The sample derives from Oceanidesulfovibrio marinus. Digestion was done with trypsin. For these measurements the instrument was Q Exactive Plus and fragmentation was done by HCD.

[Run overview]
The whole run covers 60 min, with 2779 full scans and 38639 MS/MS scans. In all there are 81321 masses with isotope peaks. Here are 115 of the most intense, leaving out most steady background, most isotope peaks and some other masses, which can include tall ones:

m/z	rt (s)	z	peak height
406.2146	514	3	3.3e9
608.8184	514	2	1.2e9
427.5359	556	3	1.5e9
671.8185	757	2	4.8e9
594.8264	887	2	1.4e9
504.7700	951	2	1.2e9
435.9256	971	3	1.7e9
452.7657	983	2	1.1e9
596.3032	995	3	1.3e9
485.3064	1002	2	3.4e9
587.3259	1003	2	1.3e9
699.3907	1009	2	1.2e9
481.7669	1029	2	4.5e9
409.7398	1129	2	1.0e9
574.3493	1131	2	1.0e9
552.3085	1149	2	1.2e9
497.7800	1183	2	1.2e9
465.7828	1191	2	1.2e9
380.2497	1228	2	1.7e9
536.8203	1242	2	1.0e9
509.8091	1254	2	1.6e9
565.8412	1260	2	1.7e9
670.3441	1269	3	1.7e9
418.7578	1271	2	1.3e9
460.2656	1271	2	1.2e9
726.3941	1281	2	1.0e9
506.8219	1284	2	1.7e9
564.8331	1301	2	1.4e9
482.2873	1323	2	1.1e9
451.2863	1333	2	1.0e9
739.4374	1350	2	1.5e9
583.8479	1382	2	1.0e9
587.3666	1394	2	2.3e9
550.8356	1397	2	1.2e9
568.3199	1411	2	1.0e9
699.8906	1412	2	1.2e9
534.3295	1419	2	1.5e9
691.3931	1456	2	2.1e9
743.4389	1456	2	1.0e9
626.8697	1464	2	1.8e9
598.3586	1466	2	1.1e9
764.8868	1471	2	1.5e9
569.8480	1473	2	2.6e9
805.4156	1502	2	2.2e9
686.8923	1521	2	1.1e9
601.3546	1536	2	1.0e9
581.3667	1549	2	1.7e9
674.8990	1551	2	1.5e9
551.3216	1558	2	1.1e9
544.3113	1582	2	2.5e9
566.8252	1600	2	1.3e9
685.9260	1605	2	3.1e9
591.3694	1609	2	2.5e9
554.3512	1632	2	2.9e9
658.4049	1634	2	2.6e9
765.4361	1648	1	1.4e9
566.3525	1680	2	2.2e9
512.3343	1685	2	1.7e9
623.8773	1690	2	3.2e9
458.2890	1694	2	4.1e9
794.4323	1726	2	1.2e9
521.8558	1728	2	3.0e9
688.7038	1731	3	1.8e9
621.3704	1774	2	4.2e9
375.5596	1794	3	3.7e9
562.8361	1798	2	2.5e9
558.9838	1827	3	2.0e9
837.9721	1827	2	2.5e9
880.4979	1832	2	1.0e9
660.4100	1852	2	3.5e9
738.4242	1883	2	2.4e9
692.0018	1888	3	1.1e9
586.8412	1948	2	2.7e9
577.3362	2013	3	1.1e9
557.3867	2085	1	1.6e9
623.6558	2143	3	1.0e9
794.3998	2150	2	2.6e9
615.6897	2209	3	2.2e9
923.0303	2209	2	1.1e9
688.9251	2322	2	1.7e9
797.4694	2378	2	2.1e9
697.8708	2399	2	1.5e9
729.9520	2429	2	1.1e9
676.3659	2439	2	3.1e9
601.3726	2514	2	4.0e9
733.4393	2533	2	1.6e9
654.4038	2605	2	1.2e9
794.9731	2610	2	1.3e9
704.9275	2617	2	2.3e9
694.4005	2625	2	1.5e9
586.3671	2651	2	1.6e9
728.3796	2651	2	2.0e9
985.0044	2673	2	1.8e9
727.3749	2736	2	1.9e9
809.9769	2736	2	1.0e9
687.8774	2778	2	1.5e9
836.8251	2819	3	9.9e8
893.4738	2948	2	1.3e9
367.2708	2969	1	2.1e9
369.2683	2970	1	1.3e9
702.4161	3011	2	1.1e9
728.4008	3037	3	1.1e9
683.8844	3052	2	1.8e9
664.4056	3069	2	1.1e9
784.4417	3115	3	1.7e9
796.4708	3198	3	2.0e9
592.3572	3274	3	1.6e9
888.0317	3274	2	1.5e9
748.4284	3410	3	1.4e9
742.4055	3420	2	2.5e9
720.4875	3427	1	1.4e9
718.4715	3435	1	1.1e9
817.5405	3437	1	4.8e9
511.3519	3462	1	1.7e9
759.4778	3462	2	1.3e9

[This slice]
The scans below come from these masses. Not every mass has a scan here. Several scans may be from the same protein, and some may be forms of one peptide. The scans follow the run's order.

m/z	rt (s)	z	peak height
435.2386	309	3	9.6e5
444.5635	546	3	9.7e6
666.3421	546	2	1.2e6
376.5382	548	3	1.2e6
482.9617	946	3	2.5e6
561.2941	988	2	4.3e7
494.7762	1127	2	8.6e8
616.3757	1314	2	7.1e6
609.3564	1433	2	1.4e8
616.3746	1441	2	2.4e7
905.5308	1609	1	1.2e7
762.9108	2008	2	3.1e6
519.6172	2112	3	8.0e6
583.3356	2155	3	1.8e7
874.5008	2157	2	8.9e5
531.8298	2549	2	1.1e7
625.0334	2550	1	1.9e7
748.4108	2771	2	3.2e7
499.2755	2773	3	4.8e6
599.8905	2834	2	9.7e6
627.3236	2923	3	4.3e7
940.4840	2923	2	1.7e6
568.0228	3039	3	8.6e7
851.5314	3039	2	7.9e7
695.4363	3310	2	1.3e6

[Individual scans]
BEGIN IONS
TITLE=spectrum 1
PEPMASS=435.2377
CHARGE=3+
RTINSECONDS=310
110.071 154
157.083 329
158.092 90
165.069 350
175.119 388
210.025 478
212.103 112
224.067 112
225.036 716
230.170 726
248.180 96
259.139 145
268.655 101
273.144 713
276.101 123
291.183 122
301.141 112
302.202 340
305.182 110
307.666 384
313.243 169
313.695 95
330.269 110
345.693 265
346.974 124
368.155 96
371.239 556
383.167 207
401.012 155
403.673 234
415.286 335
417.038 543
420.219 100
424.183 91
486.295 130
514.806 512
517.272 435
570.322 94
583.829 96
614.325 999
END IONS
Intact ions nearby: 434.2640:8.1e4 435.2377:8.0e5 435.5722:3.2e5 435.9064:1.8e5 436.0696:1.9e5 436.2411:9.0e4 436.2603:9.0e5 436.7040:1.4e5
Peak annotations: 175.119 is y1 +R, 420.219 is y4 +SAS, 517.272 is y5 +P, 259.139 is y5++, 614.325 is y6 +P, 307.666 is y6++, 486.295 is y7++ +K(+229.16), 514.806 is y8++ +G, 276.101 is b2 +M(+15.99)Q, 345.693 is b4++ +GK(+229.16), 158.092 is y1-NH3, 570.322 is y9-NH3++, 212.103 is b2-CH4SO, 230.170 is tag ion
ID: M(+15.99)QGK(+229.16)PPSASR
Estimated probability: 99%
Other possibilities: n/a
Source protein: Acyl-CoA thioesterase (DQK91_03165, A0A6P1ZJ13)

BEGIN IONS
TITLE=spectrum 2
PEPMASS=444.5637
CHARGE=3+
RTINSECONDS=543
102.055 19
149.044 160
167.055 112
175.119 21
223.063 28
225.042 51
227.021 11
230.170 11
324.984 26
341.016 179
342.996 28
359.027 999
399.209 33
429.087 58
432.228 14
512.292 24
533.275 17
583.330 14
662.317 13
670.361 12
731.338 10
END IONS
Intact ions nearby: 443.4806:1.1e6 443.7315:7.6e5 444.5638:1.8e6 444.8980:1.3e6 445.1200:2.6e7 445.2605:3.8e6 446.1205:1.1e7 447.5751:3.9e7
Peak annotations: 175.119 is y1 +R, 399.209 is y3 +SH, 512.292 is y4 +L, 583.330 is y5 +A, 670.361 is y6 +S, 432.228 is b2 +(+229.16)-SD, 533.275 is b3 +T, 662.317 is b4 +E, 731.338 is b5-H2O, 102.055 is imm E, 230.170 is tag ion
ID: (+229.16)-SDTESALSHR
Estimated probability: 90%
Other possibilities: n/a
Source protein: Helix-turn-helix domain-containing protein (E8L03_10230, A0ABX6NGM3)

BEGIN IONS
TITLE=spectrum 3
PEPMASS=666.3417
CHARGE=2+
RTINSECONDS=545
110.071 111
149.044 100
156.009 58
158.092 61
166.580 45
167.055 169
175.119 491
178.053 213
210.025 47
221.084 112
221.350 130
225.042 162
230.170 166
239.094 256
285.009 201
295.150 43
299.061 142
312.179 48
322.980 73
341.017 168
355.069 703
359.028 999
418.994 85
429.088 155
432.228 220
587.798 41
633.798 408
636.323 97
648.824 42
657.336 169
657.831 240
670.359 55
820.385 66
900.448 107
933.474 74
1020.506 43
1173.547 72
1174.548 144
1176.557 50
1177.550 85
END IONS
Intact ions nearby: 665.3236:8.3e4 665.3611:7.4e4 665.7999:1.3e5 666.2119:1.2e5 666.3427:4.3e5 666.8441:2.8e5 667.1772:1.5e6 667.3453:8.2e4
The same neutral mass as scan 2, in a different charge state and at about the same time. The peaks in common include scan 2's b2, y1 and y6.
Peak annotations: 175.119 is y1 +R, 312.179 is y2 +H, 670.359 is y6, 900.448 is y8 +TE, 432.228 is b2 +(+229.16)-SD, 820.385 is b6, 933.474 is b7 +L, 1020.506 is b8 +S, 158.092 is y1-NH3, 295.150 is y2-NH3, 657.336 is prec-H2O++, 657.831 is prec-NH3++, 110.071 is imm H, 230.170 is tag ion
ID: (+229.16)-SDTESALSHR
Estimated probability: 99%
Other possibilities: n/a
Source protein: Helix-turn-helix domain-containing protein (E8L03_10230, A0ABX6NGM3)

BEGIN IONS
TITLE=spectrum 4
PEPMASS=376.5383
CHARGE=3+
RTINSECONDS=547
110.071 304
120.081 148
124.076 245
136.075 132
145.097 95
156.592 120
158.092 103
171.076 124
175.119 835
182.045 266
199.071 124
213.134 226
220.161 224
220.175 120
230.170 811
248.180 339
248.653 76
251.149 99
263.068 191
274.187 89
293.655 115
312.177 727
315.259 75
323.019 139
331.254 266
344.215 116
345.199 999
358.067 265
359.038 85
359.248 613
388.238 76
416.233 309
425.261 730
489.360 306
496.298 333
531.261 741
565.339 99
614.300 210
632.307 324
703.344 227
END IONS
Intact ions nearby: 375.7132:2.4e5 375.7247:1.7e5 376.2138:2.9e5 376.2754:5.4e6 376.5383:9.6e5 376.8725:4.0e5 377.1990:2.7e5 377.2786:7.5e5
Peak annotations: 175.119 is y1 +R, 312.177 is y2 +H, 156.592 is y2++, 425.261 is y3 +L, 213.134 is y3++, 496.298 is y4 +A, 248.653 is y4++, 345.199 is b1 +(+229.16)-D, 416.233 is b2 +A, 531.261 is b3 +D, 632.307 is b4 +T, 703.344 is b5 +A, 158.092 is y1-NH3, 614.300 is b4-H2O, 388.238 is a2, 251.149 is LH internal, 110.071 is imm H, 230.170 is tag ion
ID: (+229.16)-DADTALHR
Estimated probability: 99%
Other possibilities: n/a
Source protein: EAL domain-containing protein (E8L03_16040, A0ABX6NKX1)

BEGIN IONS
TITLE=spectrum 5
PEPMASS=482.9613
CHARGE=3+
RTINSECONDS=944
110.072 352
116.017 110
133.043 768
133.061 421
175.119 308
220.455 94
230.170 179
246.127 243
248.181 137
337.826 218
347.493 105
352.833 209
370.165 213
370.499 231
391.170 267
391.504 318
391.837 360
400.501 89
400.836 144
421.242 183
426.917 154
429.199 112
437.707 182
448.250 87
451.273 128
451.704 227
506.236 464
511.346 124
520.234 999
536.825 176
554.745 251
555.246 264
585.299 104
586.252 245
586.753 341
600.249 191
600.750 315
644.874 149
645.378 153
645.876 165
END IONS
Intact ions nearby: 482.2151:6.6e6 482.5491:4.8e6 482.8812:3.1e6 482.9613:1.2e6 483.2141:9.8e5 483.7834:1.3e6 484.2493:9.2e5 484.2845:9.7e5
Peak annotations: 175.119 is y1 +R, 536.825 is b5++, 230.170 is tag ion
ID: (+229.16)-LK(+229.16)ENEVTR
Estimated probability: 90%
Other possibilities: n/a
Source protein: EAL domain-containing protein (E8L03_16040, A0ABX6NKX1)

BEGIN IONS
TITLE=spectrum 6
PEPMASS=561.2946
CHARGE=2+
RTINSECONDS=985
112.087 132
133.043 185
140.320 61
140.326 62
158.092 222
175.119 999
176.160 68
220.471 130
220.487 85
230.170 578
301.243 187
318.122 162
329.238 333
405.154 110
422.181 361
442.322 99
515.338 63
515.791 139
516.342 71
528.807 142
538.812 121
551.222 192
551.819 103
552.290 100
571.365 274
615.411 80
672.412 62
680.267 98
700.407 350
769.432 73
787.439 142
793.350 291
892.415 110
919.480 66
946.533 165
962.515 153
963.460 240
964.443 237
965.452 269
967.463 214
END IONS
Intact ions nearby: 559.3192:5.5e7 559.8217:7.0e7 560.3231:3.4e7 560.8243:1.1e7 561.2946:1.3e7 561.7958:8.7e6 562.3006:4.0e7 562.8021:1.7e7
Peak annotations: 175.119 is y1 +R, 422.181 is y3 +SC(+57.02), 551.222 is y4 +E, 680.267 is y5 +E, 793.350 is y6 +L, 329.238 is b1 +(+229.16)-V, 442.322 is b2 +L, 571.365 is b3 +E, 700.407 is b4 +E, 787.439 is b5 +S, 158.092 is y1-NH3, 318.122 is y2-NH3, 405.154 is y3-NH3, 769.432 is b5-H2O, 301.243 is a1, 672.412 is a4, 552.290 is prec-H2O++, 112.087 is imm R-NH3, 133.043 is imm C(cam), 230.170 is tag ion
ID: (+229.16)-VLEESC(+57.02)R
Estimated probability: 99%
Other possibilities: n/a
Source protein: EAL domain-containing protein (E8L03_16040, A0ABX6NKX1)

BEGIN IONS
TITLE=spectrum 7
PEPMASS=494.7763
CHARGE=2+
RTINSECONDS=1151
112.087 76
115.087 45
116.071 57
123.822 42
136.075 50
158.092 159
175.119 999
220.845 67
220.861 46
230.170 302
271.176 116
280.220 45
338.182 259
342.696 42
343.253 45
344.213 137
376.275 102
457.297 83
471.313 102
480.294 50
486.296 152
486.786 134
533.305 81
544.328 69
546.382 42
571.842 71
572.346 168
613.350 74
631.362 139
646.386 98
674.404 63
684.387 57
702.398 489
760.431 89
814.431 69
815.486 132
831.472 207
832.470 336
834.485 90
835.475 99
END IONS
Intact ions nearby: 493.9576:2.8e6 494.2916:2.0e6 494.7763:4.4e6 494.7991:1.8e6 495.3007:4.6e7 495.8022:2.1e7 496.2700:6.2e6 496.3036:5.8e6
Peak annotations: -
ID: unknown

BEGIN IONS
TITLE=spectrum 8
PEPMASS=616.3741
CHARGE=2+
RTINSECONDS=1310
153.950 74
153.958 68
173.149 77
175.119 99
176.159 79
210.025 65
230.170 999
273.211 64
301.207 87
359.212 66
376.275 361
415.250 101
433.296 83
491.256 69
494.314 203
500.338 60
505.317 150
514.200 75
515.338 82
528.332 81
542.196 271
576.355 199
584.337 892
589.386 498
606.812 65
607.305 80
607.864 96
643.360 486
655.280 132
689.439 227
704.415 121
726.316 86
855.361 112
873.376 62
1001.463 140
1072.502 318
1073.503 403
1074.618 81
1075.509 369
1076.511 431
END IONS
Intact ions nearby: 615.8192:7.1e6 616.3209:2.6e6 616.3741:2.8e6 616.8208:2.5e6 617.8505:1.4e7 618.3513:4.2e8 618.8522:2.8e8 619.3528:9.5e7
Peak annotations: 376.275 is y1 +K(+229.16), 433.296 is y2 +G, 589.386 is y4 +GV, 704.415 is y5 +N(+0.98), 301.207 is b1 +(+229.16)-A, 415.250 is b2 +N, 528.332 is b3 +L, 643.360 is b4 +N(+0.98), 515.338 is y3-NH3, 273.211 is a1, 500.338 is a3, 607.864 is prec-NH3++, 230.170 is tag ion
ID: (+229.16)-ANLN(+0.98)GVGK(+229.16)
Estimated probability: 99%
Other possibilities: n/a
Source protein: Acyl-CoA thioesterase (DQK91_03165, A0A6P1ZJ13)

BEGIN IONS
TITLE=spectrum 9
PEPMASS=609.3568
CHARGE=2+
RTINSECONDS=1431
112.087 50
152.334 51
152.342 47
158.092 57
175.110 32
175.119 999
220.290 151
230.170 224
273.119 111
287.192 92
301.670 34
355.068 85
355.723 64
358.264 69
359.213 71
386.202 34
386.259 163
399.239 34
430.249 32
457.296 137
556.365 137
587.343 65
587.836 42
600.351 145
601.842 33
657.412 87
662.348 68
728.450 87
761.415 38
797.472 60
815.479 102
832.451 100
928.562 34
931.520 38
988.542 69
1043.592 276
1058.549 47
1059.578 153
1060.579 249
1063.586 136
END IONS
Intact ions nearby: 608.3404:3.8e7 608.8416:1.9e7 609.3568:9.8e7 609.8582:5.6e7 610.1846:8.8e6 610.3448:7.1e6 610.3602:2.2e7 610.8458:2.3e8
Peak annotations: 175.119 is y1 +R, 662.348 is y6, 761.415 is y7 +V, 832.451 is y8 +A, 931.520 is y9 +V, 287.192 is b1 +(+229.16)-G, 386.259 is b2 +V, 457.296 is b3 +A, 556.365 is b4 +V, 657.412 is b5 +T, 728.450 is b6 +A, 815.479 is b7 +S, 928.562 is b8 +I, 1043.592 is b9 +D, 158.092 is y1-NH3, 273.119 is y2-NH3, 386.202 is y3-NH3, 797.472 is b7-H2O, 358.264 is a2, 600.351 is prec-H2O++, 112.087 is imm R-NH3, 230.170 is tag ion
ID: (+229.16)-GVAVTASIDR
Estimated probability: 99%
Other possibilities: n/a
Source protein: Acyl-CoA thioesterase (DQK91_03165, A0A6P1ZJ13)

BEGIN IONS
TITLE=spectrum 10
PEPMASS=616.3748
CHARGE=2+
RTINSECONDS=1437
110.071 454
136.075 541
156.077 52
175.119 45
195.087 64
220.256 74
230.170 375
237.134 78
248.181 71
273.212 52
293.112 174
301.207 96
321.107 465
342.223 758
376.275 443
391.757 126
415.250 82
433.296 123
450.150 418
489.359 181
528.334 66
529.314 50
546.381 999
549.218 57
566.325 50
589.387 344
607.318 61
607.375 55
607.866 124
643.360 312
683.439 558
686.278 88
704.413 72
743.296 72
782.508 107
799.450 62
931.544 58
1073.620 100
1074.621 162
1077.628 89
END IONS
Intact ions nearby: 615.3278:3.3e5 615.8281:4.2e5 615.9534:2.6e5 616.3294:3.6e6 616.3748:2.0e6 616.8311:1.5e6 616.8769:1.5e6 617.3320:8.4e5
Same precursor as scan 8, but 2 min later. The peaks in common include that scan's b1, b2, b3, b4, y1, y2, y4 and y5.
Peak annotations: 376.275 is y1 +K(+229.16), 433.296 is y2 +G, 589.387 is y4 +GV, 704.413 is y5 +N(+0.98), 931.544 is y7 +NL, 301.207 is b1 +(+229.16)-A, 415.250 is b2 +N, 528.334 is b3 +L, 643.360 is b4 +N(+0.98), 799.450 is b6 +GV, 273.212 is a1, 607.866 is prec-NH3++, 230.170 is tag ion
ID: (+229.16)-ANLN(+0.98)GVGK(+229.16)
Estimated probability: 99%
Other possibilities: n/a
Source protein: Acyl-CoA thioesterase (DQK91_03165, A0A6P1ZJ13)

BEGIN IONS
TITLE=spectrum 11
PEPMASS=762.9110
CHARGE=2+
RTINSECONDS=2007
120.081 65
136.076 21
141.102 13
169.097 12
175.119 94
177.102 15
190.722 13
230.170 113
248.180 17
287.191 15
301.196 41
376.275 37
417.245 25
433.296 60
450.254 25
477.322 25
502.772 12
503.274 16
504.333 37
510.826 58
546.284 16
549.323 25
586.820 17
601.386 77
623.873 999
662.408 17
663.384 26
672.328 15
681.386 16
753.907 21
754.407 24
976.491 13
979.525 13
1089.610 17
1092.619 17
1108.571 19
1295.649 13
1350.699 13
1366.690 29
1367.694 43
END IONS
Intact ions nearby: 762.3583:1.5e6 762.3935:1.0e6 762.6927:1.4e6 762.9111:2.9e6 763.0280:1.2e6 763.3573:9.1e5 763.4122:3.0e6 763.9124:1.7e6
Peak annotations: 175.119 is y1 +R, 417.245 is y3 +LE, 546.284 is y4 +E, 976.491 is y8, 287.191 is b1 +(+229.16)-G, 450.254 is b2 +Y, 549.323 is b3 +V, 662.408 is b4 +L, 979.525 is b7 +STE, 1108.571 is b8 +E, 1350.699 is b10 +LE, 753.907 is prec-H2O++, 136.076 is imm Y, 230.170 is tag ion, 754.407 is prec-H2O++ M+1
ID: (+229.16)-GYVLSTEELER
Estimated probability: 99%
Other possibilities: n/a
Source protein: Cyclic dehypoxanthine futalosine synthase (mqnC, A0ABX6NMS6)

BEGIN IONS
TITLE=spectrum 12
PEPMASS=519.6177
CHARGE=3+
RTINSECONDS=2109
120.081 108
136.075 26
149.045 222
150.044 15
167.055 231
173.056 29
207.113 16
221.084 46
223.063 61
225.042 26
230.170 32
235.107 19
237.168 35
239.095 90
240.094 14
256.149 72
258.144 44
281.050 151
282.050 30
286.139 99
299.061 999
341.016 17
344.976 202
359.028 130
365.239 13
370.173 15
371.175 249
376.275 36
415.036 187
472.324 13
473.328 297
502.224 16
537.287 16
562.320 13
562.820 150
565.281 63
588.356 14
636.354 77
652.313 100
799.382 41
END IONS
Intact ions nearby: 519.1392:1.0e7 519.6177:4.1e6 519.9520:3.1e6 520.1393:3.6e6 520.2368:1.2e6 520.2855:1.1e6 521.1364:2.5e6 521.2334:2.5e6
Peak annotations: -
ID: no confident match

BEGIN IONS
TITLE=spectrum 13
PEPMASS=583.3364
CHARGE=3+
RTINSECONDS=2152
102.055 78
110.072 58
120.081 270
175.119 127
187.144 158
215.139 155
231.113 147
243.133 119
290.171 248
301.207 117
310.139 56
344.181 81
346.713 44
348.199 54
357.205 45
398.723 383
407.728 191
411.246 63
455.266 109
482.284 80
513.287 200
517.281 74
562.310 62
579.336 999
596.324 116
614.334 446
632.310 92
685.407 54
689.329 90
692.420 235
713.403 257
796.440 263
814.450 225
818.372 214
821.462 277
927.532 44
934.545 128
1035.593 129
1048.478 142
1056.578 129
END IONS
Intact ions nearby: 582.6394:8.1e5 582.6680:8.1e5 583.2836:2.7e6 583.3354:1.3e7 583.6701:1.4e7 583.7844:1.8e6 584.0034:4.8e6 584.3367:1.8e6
Peak annotations: 175.119 is y1 +R, 411.246 is y3 +HV, 482.284 is y4 +A, 579.336 is y5 +P, 290.171 is y5++, 692.420 is y6 +L, 346.713 is y6++, 821.462 is y7 +E, 934.545 is y8 +L, 1035.593 is y9 +T, 301.207 is b1 +(+229.16)-A, 513.287 is b3 +PD, 614.334 is b4 +T, 713.403 is b5 +V, 814.450 is b6 +T, 927.532 is b7 +L, 1056.578 is b8 +E, 562.310 is y5-NH3, 596.324 is b4-H2O, 796.440 is b6-H2O, 685.407 is a5, 187.144 is TL-CO internal, 215.139 is TL internal, 243.133 is LE internal, 344.181 is TLE internal, 102.055 is imm E, 110.072 is imm H
ID: (+229.16)-APDTVTLELPAHVR
Estimated probability: 99%
Other possibilities: n/a
Source protein: Uncharacterized protein (DQK91_20435, A0A6P1ZC89)

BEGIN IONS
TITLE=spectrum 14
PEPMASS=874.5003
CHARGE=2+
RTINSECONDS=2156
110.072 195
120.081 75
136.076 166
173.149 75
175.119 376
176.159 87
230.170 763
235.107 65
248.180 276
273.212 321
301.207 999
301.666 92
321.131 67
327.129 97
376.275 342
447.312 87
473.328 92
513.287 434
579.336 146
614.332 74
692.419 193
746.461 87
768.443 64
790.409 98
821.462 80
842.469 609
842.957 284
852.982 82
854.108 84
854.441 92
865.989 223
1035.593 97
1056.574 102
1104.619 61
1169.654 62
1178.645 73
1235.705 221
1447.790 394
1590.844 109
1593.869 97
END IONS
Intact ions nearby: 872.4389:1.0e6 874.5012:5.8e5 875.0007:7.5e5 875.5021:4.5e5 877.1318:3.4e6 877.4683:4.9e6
The same neutral mass as scan 13, in a different charge state and at about the same time. Shared peaks include scan 13's b3, b4, b8, y1, y5, y6, y7 and y9.
Peak annotations: 175.119 is y1 +R, 579.336 is y5, 692.419 is y6 +L, 821.462 is y7 +E, 1035.593 is y9 +TL, 1235.705 is y11 +TV, 1447.790 is y13 +PD, 301.207 is b1 +(+229.16)-A, 513.287 is b3 +PD, 614.332 is b4 +T, 1056.574 is b8, 1169.654 is b9 +L, 273.212 is a1, 865.989 is prec-NH3++, 110.072 is imm H, 230.170 is tag ion
ID: (+229.16)-APDTVTLELPAHVR
Estimated probability: 99%
Other possibilities: n/a
Source protein: Uncharacterized protein (DQK91_20435, A0A6P1ZC89)

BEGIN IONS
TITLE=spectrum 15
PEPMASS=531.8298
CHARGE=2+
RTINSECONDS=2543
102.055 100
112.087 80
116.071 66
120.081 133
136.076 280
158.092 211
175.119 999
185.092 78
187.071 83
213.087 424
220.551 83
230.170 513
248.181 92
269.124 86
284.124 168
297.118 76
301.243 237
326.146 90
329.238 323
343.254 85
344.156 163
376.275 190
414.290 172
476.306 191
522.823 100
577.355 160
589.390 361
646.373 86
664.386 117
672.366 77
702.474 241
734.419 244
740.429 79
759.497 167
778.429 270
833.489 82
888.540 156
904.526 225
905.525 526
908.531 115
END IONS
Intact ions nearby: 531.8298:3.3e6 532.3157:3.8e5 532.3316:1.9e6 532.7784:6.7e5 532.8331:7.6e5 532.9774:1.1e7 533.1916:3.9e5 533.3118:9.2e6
Peak annotations: 175.119 is y1 +R, 734.419 is y6, 329.238 is b1 +(+229.16)-V, 476.306 is b2 +F, 589.390 is b3 +L, 702.474 is b4 +L, 759.497 is b5 +G, 888.540 is b6 +E, 158.092 is y1-NH3, 344.156 is y3-NH3, 301.243 is a1, 522.823 is prec-H2O++, 187.071 is GE internal, 102.055 is imm E, 112.087 is imm R-NH3, 120.081 is imm F, 230.170 is tag ion
ID: (+229.16)-VFLLGER
Estimated probability: 99%
Other possibilities: n/a
Source protein: FlgO domain-containing protein (DQK91_23715, A0A6P1Z9X2)

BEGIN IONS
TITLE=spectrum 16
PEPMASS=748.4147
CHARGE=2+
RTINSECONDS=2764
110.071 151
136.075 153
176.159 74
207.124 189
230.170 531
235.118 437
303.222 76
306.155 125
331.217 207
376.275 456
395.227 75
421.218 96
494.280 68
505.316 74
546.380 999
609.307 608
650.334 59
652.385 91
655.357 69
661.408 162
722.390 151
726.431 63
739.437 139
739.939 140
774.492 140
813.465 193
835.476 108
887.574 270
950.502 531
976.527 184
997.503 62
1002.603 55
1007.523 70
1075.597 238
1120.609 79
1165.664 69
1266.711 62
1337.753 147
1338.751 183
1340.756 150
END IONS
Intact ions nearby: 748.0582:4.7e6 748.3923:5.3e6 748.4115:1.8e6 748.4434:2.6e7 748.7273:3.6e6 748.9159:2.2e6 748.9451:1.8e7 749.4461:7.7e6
Peak annotations: 421.218 is y4, 813.465 is b5, 976.527 is b6 +Y, 1075.597 is b7 +V, 655.357 is b9++ +PH, 306.155 is y3-H2O, 110.071 is imm H, 136.075 is imm Y, 230.170 is tag ion
ID: (+229.16)-LNLQDYVPHAP
Estimated probability: 90%
Other possibilities: n/a
Source protein: Uncharacterized protein (E8L03_00545, A0ABX6ND53)

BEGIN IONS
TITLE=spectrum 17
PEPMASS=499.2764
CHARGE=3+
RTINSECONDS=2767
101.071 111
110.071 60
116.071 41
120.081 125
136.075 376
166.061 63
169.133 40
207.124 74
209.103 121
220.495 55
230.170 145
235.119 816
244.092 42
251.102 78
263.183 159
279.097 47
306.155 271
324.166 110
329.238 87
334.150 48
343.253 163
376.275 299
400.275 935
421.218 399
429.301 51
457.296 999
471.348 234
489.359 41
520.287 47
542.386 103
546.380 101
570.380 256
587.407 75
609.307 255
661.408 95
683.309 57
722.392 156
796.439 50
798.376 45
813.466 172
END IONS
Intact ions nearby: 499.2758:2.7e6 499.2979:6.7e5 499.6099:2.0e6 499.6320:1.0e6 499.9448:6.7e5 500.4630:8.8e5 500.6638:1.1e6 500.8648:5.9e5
Peak annotations: 116.071 is y1 +P, 324.166 is y3 +HA, 421.218 is y4 +P, 520.287 is y5 +V, 798.376 is y7 +DY, 343.253 is b1 +(+229.16)-L, 457.296 is b2 +N, 570.380 is b3 +L, 813.466 is b5 +QD, 306.155 is y3-H2O, 796.439 is b5-NH3, 429.301 is a2, 542.386 is a3, 101.071 is imm Q, 110.071 is imm H, 136.075 is imm Y, 230.170 is tag ion
ID: (+229.16)-LNLQDYVPHAP
Estimated probability: 99%
Other possibilities: n/a
Source protein: Uncharacterized protein (E8L03_00545, A0ABX6ND53)

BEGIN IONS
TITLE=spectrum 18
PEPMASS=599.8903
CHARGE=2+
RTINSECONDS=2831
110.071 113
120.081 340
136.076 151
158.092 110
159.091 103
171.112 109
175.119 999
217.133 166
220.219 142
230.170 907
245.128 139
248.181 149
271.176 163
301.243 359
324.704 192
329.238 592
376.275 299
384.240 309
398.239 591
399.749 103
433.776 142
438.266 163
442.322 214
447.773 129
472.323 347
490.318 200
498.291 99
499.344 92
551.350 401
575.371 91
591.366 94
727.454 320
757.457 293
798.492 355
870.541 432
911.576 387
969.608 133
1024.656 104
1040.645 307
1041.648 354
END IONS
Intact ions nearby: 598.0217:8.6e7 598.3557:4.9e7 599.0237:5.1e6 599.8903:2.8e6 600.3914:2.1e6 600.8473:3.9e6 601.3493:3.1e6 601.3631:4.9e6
Peak annotations: 175.119 is y1 +R, 472.323 is y4 +ALI, 757.457 is y7 +GVE, 870.541 is y8 +I, 329.238 is b1 +(+229.16)-V, 442.322 is b2 +I, 499.344 is b3 +G, 727.454 is b5 +VE, 798.492 is b6 +A, 911.576 is b7 +L, 1024.656 is b8 +I, 158.092 is y1-NH3, 271.176 is y2-NH3, 301.243 is a1, 171.112 is IG internal, 230.170 is tag ion
ID: (+229.16)-VIGVEALIR
Estimated probability: 99%
Other possibilities: n/a
Source protein: EAL domain-containing protein (E8L03_16040, A0ABX6NKX1)

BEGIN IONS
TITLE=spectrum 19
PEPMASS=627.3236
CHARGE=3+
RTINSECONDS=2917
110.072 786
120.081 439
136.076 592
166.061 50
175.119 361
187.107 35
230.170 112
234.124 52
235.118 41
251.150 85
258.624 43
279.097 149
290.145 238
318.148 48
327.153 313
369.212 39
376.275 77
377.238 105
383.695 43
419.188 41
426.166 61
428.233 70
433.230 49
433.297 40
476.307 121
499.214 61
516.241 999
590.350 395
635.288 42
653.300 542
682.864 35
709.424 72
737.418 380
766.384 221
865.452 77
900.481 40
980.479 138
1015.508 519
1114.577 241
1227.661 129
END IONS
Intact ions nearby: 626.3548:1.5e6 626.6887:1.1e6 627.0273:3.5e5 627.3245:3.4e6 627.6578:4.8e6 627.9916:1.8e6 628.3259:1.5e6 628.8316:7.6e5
Peak annotations: 175.119 is y1 +R, 290.145 is y2 +D, 419.188 is y3 +E, 516.241 is y4 +P, 258.624 is y4++, 653.300 is y5 +H, 327.153 is y5++, 766.384 is y6 +I, 383.695 is y6++, 865.452 is y7 +V, 433.230 is y7++, 980.479 is y8 +D, 377.238 is b1 +(+229.16)-F, 476.307 is b2 +V, 590.350 is b3 +N, 737.418 is b4 +F, 900.481 is b5 +Y, 1015.508 is b6 +D, 1114.577 is b7 +V, 1227.661 is b8 +I, 682.864 is b9++ +H, 499.214 is y4-NH3, 635.288 is y5-H2O, 318.148 is y5-H2O++, 709.424 is a4, 235.118 is HP internal, 251.150 is IH internal, 279.097 is YD internal, 426.166 is FYD internal, 110.072 is imm H, 120.081 is imm F, 136.076 is imm Y, 230.170 is tag ion
ID: (+229.16)-FVNFYDVIHPEDR
Estimated probability: 99%
Other possibilities: n/a
Source protein: EAL domain-containing protein (E8L03_16040, A0ABX6NKX1)

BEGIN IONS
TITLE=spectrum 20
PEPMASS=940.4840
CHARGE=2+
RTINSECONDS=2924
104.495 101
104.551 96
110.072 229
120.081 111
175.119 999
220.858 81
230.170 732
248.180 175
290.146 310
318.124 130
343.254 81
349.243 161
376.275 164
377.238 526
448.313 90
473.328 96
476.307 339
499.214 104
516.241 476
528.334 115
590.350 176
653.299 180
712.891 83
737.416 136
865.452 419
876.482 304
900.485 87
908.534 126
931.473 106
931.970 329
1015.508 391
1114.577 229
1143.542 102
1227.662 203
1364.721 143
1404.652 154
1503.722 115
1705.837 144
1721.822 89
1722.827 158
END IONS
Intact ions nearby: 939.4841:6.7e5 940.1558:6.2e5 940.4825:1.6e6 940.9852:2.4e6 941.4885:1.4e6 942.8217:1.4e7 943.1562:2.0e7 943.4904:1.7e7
The same neutral mass as scan 19, in a different charge state and at about the same time. The peaks in common include scan 19's b6, b7, b8, y1, y2, y4, y5 and y7.
Peak annotations: 175.119 is y1 +R, 290.146 is y2 +D, 516.241 is y4 +PE, 653.299 is y5 +H, 865.452 is y7 +VI, 1143.542 is y9 +YD, 1404.652 is y11 +NF, 1503.722 is y12 +V, 377.238 is b1 +(+229.16)-F, 476.307 is b2 +V, 590.350 is b3 +N, 737.416 is b4 +F, 900.485 is b5 +Y, 1015.508 is b6 +D, 1114.577 is b7 +V, 1227.662 is b8 +I, 1364.721 is b9 +H, 1705.837 is b12 +PED, 499.214 is y4-NH3, 349.243 is a1, 448.313 is a2, 931.473 is prec-H2O++, 931.970 is prec-NH3++, 110.072 is imm H, 120.081 is imm F, 230.170 is tag ion
ID: (+229.16)-FVNFYDVIHPEDR
Estimated probability: 99%
Other possibilities: n/a
Source protein: EAL domain-containing protein (E8L03_16040, A0ABX6NKX1)

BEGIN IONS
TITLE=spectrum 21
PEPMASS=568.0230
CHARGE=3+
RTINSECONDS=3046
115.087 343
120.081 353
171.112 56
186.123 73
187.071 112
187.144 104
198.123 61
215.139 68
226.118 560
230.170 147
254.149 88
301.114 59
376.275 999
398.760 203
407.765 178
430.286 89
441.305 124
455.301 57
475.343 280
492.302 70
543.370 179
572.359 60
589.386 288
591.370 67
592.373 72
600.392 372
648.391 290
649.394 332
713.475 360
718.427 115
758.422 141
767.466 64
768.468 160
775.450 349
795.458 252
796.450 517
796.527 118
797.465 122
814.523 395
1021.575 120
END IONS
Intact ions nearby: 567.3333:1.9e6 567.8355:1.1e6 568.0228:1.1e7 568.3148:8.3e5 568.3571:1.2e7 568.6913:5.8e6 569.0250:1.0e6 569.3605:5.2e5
Peak annotations: 376.275 is y1 +K(+229.16), 475.343 is y2 +V, 589.386 is y3 +N, 718.427 is y4 +E, 775.450 is y5 +G, 430.286 is b2 +(+229.16)-SI, 543.370 is b3 +L, 600.392 is b4 +G, 713.475 is b5 +L, 814.523 is b6 +T, 572.359 is y3-NH3, 758.422 is y5-NH3, 171.112 is LG internal, 187.071 is GE internal, 187.144 is LT-CO internal, 215.139 is LT internal, 301.114 is GEN internal, 230.170 is tag ion
ID: (+229.16)-SILGLTLGENVK(+229.16)
Estimated probability: 99%
Other possibilities: n/a
Source protein: Uncharacterized protein (E8L03_00545, A0ABX6ND53)

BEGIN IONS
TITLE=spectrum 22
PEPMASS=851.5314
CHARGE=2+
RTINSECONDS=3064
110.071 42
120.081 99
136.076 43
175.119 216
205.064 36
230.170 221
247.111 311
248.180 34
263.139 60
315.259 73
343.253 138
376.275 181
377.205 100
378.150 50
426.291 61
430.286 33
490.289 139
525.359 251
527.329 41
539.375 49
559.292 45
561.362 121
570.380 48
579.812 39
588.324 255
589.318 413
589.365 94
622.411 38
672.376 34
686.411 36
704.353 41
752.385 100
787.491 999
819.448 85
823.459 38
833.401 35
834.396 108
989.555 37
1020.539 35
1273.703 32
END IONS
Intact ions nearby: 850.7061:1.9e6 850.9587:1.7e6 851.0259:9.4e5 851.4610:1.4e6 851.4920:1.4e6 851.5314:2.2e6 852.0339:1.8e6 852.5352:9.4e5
Peak annotations: 376.275 is y1 +K(+229.16), 430.286 is b2 +(+229.16)-SI, 525.359 is b3-H2O, 230.170 is tag ion
ID: (+229.16)-SILGLTLGENVK(+229.16)
Estimated probability: 30%
Other possibilities: (+229.16)-ITSAQRLMLLGIR picked at isotope +1 - 25%; (+229.16)-SRDIRLIGGGAK(+229.16) picked at isotope +1 - 5%; another sequence or form - 40%
More than one sequence is compatible with the scan.
Source protein: Uncharacterized protein (E8L03_00545, A0ABX6ND53), if the peptide is right
Apparently also in the isolation window: (+229.16)-VDDIFVAPGNGGTAGIAENVPIPDSHVPALAR [z=4] - 175.119 is y1, 527.329 is y5, 559.292 is b3, 672.376 is b4, 819.448 is b5, 989.555 is b7

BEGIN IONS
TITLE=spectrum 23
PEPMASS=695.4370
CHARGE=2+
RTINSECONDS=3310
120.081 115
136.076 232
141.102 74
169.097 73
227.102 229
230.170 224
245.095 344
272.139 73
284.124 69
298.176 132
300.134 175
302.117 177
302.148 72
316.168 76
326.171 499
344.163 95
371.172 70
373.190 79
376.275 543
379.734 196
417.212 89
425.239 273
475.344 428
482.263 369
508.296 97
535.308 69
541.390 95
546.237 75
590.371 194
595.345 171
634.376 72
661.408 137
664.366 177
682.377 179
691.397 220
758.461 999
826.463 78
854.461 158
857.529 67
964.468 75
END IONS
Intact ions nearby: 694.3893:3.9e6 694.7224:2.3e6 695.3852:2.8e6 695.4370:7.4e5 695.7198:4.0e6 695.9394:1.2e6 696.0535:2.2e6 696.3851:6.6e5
Peak annotations: -
ID: unidentified

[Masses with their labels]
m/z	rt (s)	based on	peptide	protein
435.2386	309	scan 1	M(+15.99)QGK(+229.16)PPSASR	Acyl-CoA thioesterase (A0A6P1ZJ13)
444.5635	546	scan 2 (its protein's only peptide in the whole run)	(+229.16)-SDTESALSHR	Helix-turn-helix domain-containing protein (A0ABX6NGM3) (rests on one peptide)
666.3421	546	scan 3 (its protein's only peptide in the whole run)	(+229.16)-SDTESALSHR	Helix-turn-helix domain-containing protein (A0ABX6NGM3) (rests on one peptide)
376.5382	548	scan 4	(+229.16)-DADTALHR	EAL domain-containing protein (A0ABX6NKX1)
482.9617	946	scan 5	(+229.16)-LK(+229.16)ENEVTR	EAL domain-containing protein (A0ABX6NKX1)
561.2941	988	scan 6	(+229.16)-VLEESC(+57.02)R	EAL domain-containing protein (A0ABX6NKX1)
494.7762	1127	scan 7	unassigned	-
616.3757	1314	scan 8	(+229.16)-ANLN(+0.98)GVGK(+229.16)	Acyl-CoA thioesterase (A0A6P1ZJ13)
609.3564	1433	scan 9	(+229.16)-GVAVTASIDR	Acyl-CoA thioesterase (A0A6P1ZJ13)
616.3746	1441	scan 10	(+229.16)-ANLN(+0.98)GVGK(+229.16)	Acyl-CoA thioesterase (A0A6P1ZJ13)
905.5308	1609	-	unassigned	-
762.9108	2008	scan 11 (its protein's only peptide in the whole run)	(+229.16)-GYVLSTEELER	mqnC (rests on one peptide)
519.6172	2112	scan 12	unassigned	-
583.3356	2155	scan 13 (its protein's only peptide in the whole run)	(+229.16)-APDTVTLELPAHVR	Uncharacterized protein (A0A6P1ZC89) (rests on one peptide)
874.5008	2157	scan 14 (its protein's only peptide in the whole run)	(+229.16)-APDTVTLELPAHVR	Uncharacterized protein (A0A6P1ZC89) (rests on one peptide)
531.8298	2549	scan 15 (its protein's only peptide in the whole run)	(+229.16)-VFLLGER	FlgO domain-containing protein (A0A6P1Z9X2) (rests on one peptide)
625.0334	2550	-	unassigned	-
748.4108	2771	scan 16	(+229.16)-LNLQDYVPHAP	Uncharacterized protein (A0ABX6ND53)
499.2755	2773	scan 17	(+229.16)-LNLQDYVPHAP	Uncharacterized protein (A0ABX6ND53)
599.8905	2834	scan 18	(+229.16)-VIGVEALIR	EAL domain-containing protein (A0ABX6NKX1)
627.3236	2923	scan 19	(+229.16)-FVNFYDVIHPEDR	EAL domain-containing protein (A0ABX6NKX1)
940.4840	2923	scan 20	(+229.16)-FVNFYDVIHPEDR	EAL domain-containing protein (A0ABX6NKX1)
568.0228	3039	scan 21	(+229.16)-SILGLTLGENVK(+229.16)	Uncharacterized protein (A0ABX6ND53)
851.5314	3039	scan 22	(+229.16)-SILGLTLGENVK(+229.16) (only a guess)	Uncharacterized protein (A0ABX6ND53), if the peptide is right
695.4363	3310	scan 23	unassigned	-

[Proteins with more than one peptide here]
- Scans 1, 8, 9 and 10: 3 peptides of Acyl-CoA thioesterase (DQK91_03165, A0A6P1ZJ13). These scans cover residues 1-10, 51-60 and 77-84 of its 156 residues.
- Scans 4, 5, 6, 18, 19 and 20: 5 peptides of EAL domain-containing protein (E8L03_16040, A0ABX6NKX1). These scans cover residues 112-119, 406-418, 630-637, 691-699 and 730-736 of its 920 residues.
- Scans 16, 17 and 21: 2 peptides of Uncharacterized protein (E8L03_00545, A0ABX6ND53). These scans cover residues 42-53 and 208-218 of its 218 residues. Scan 22 may belong here too.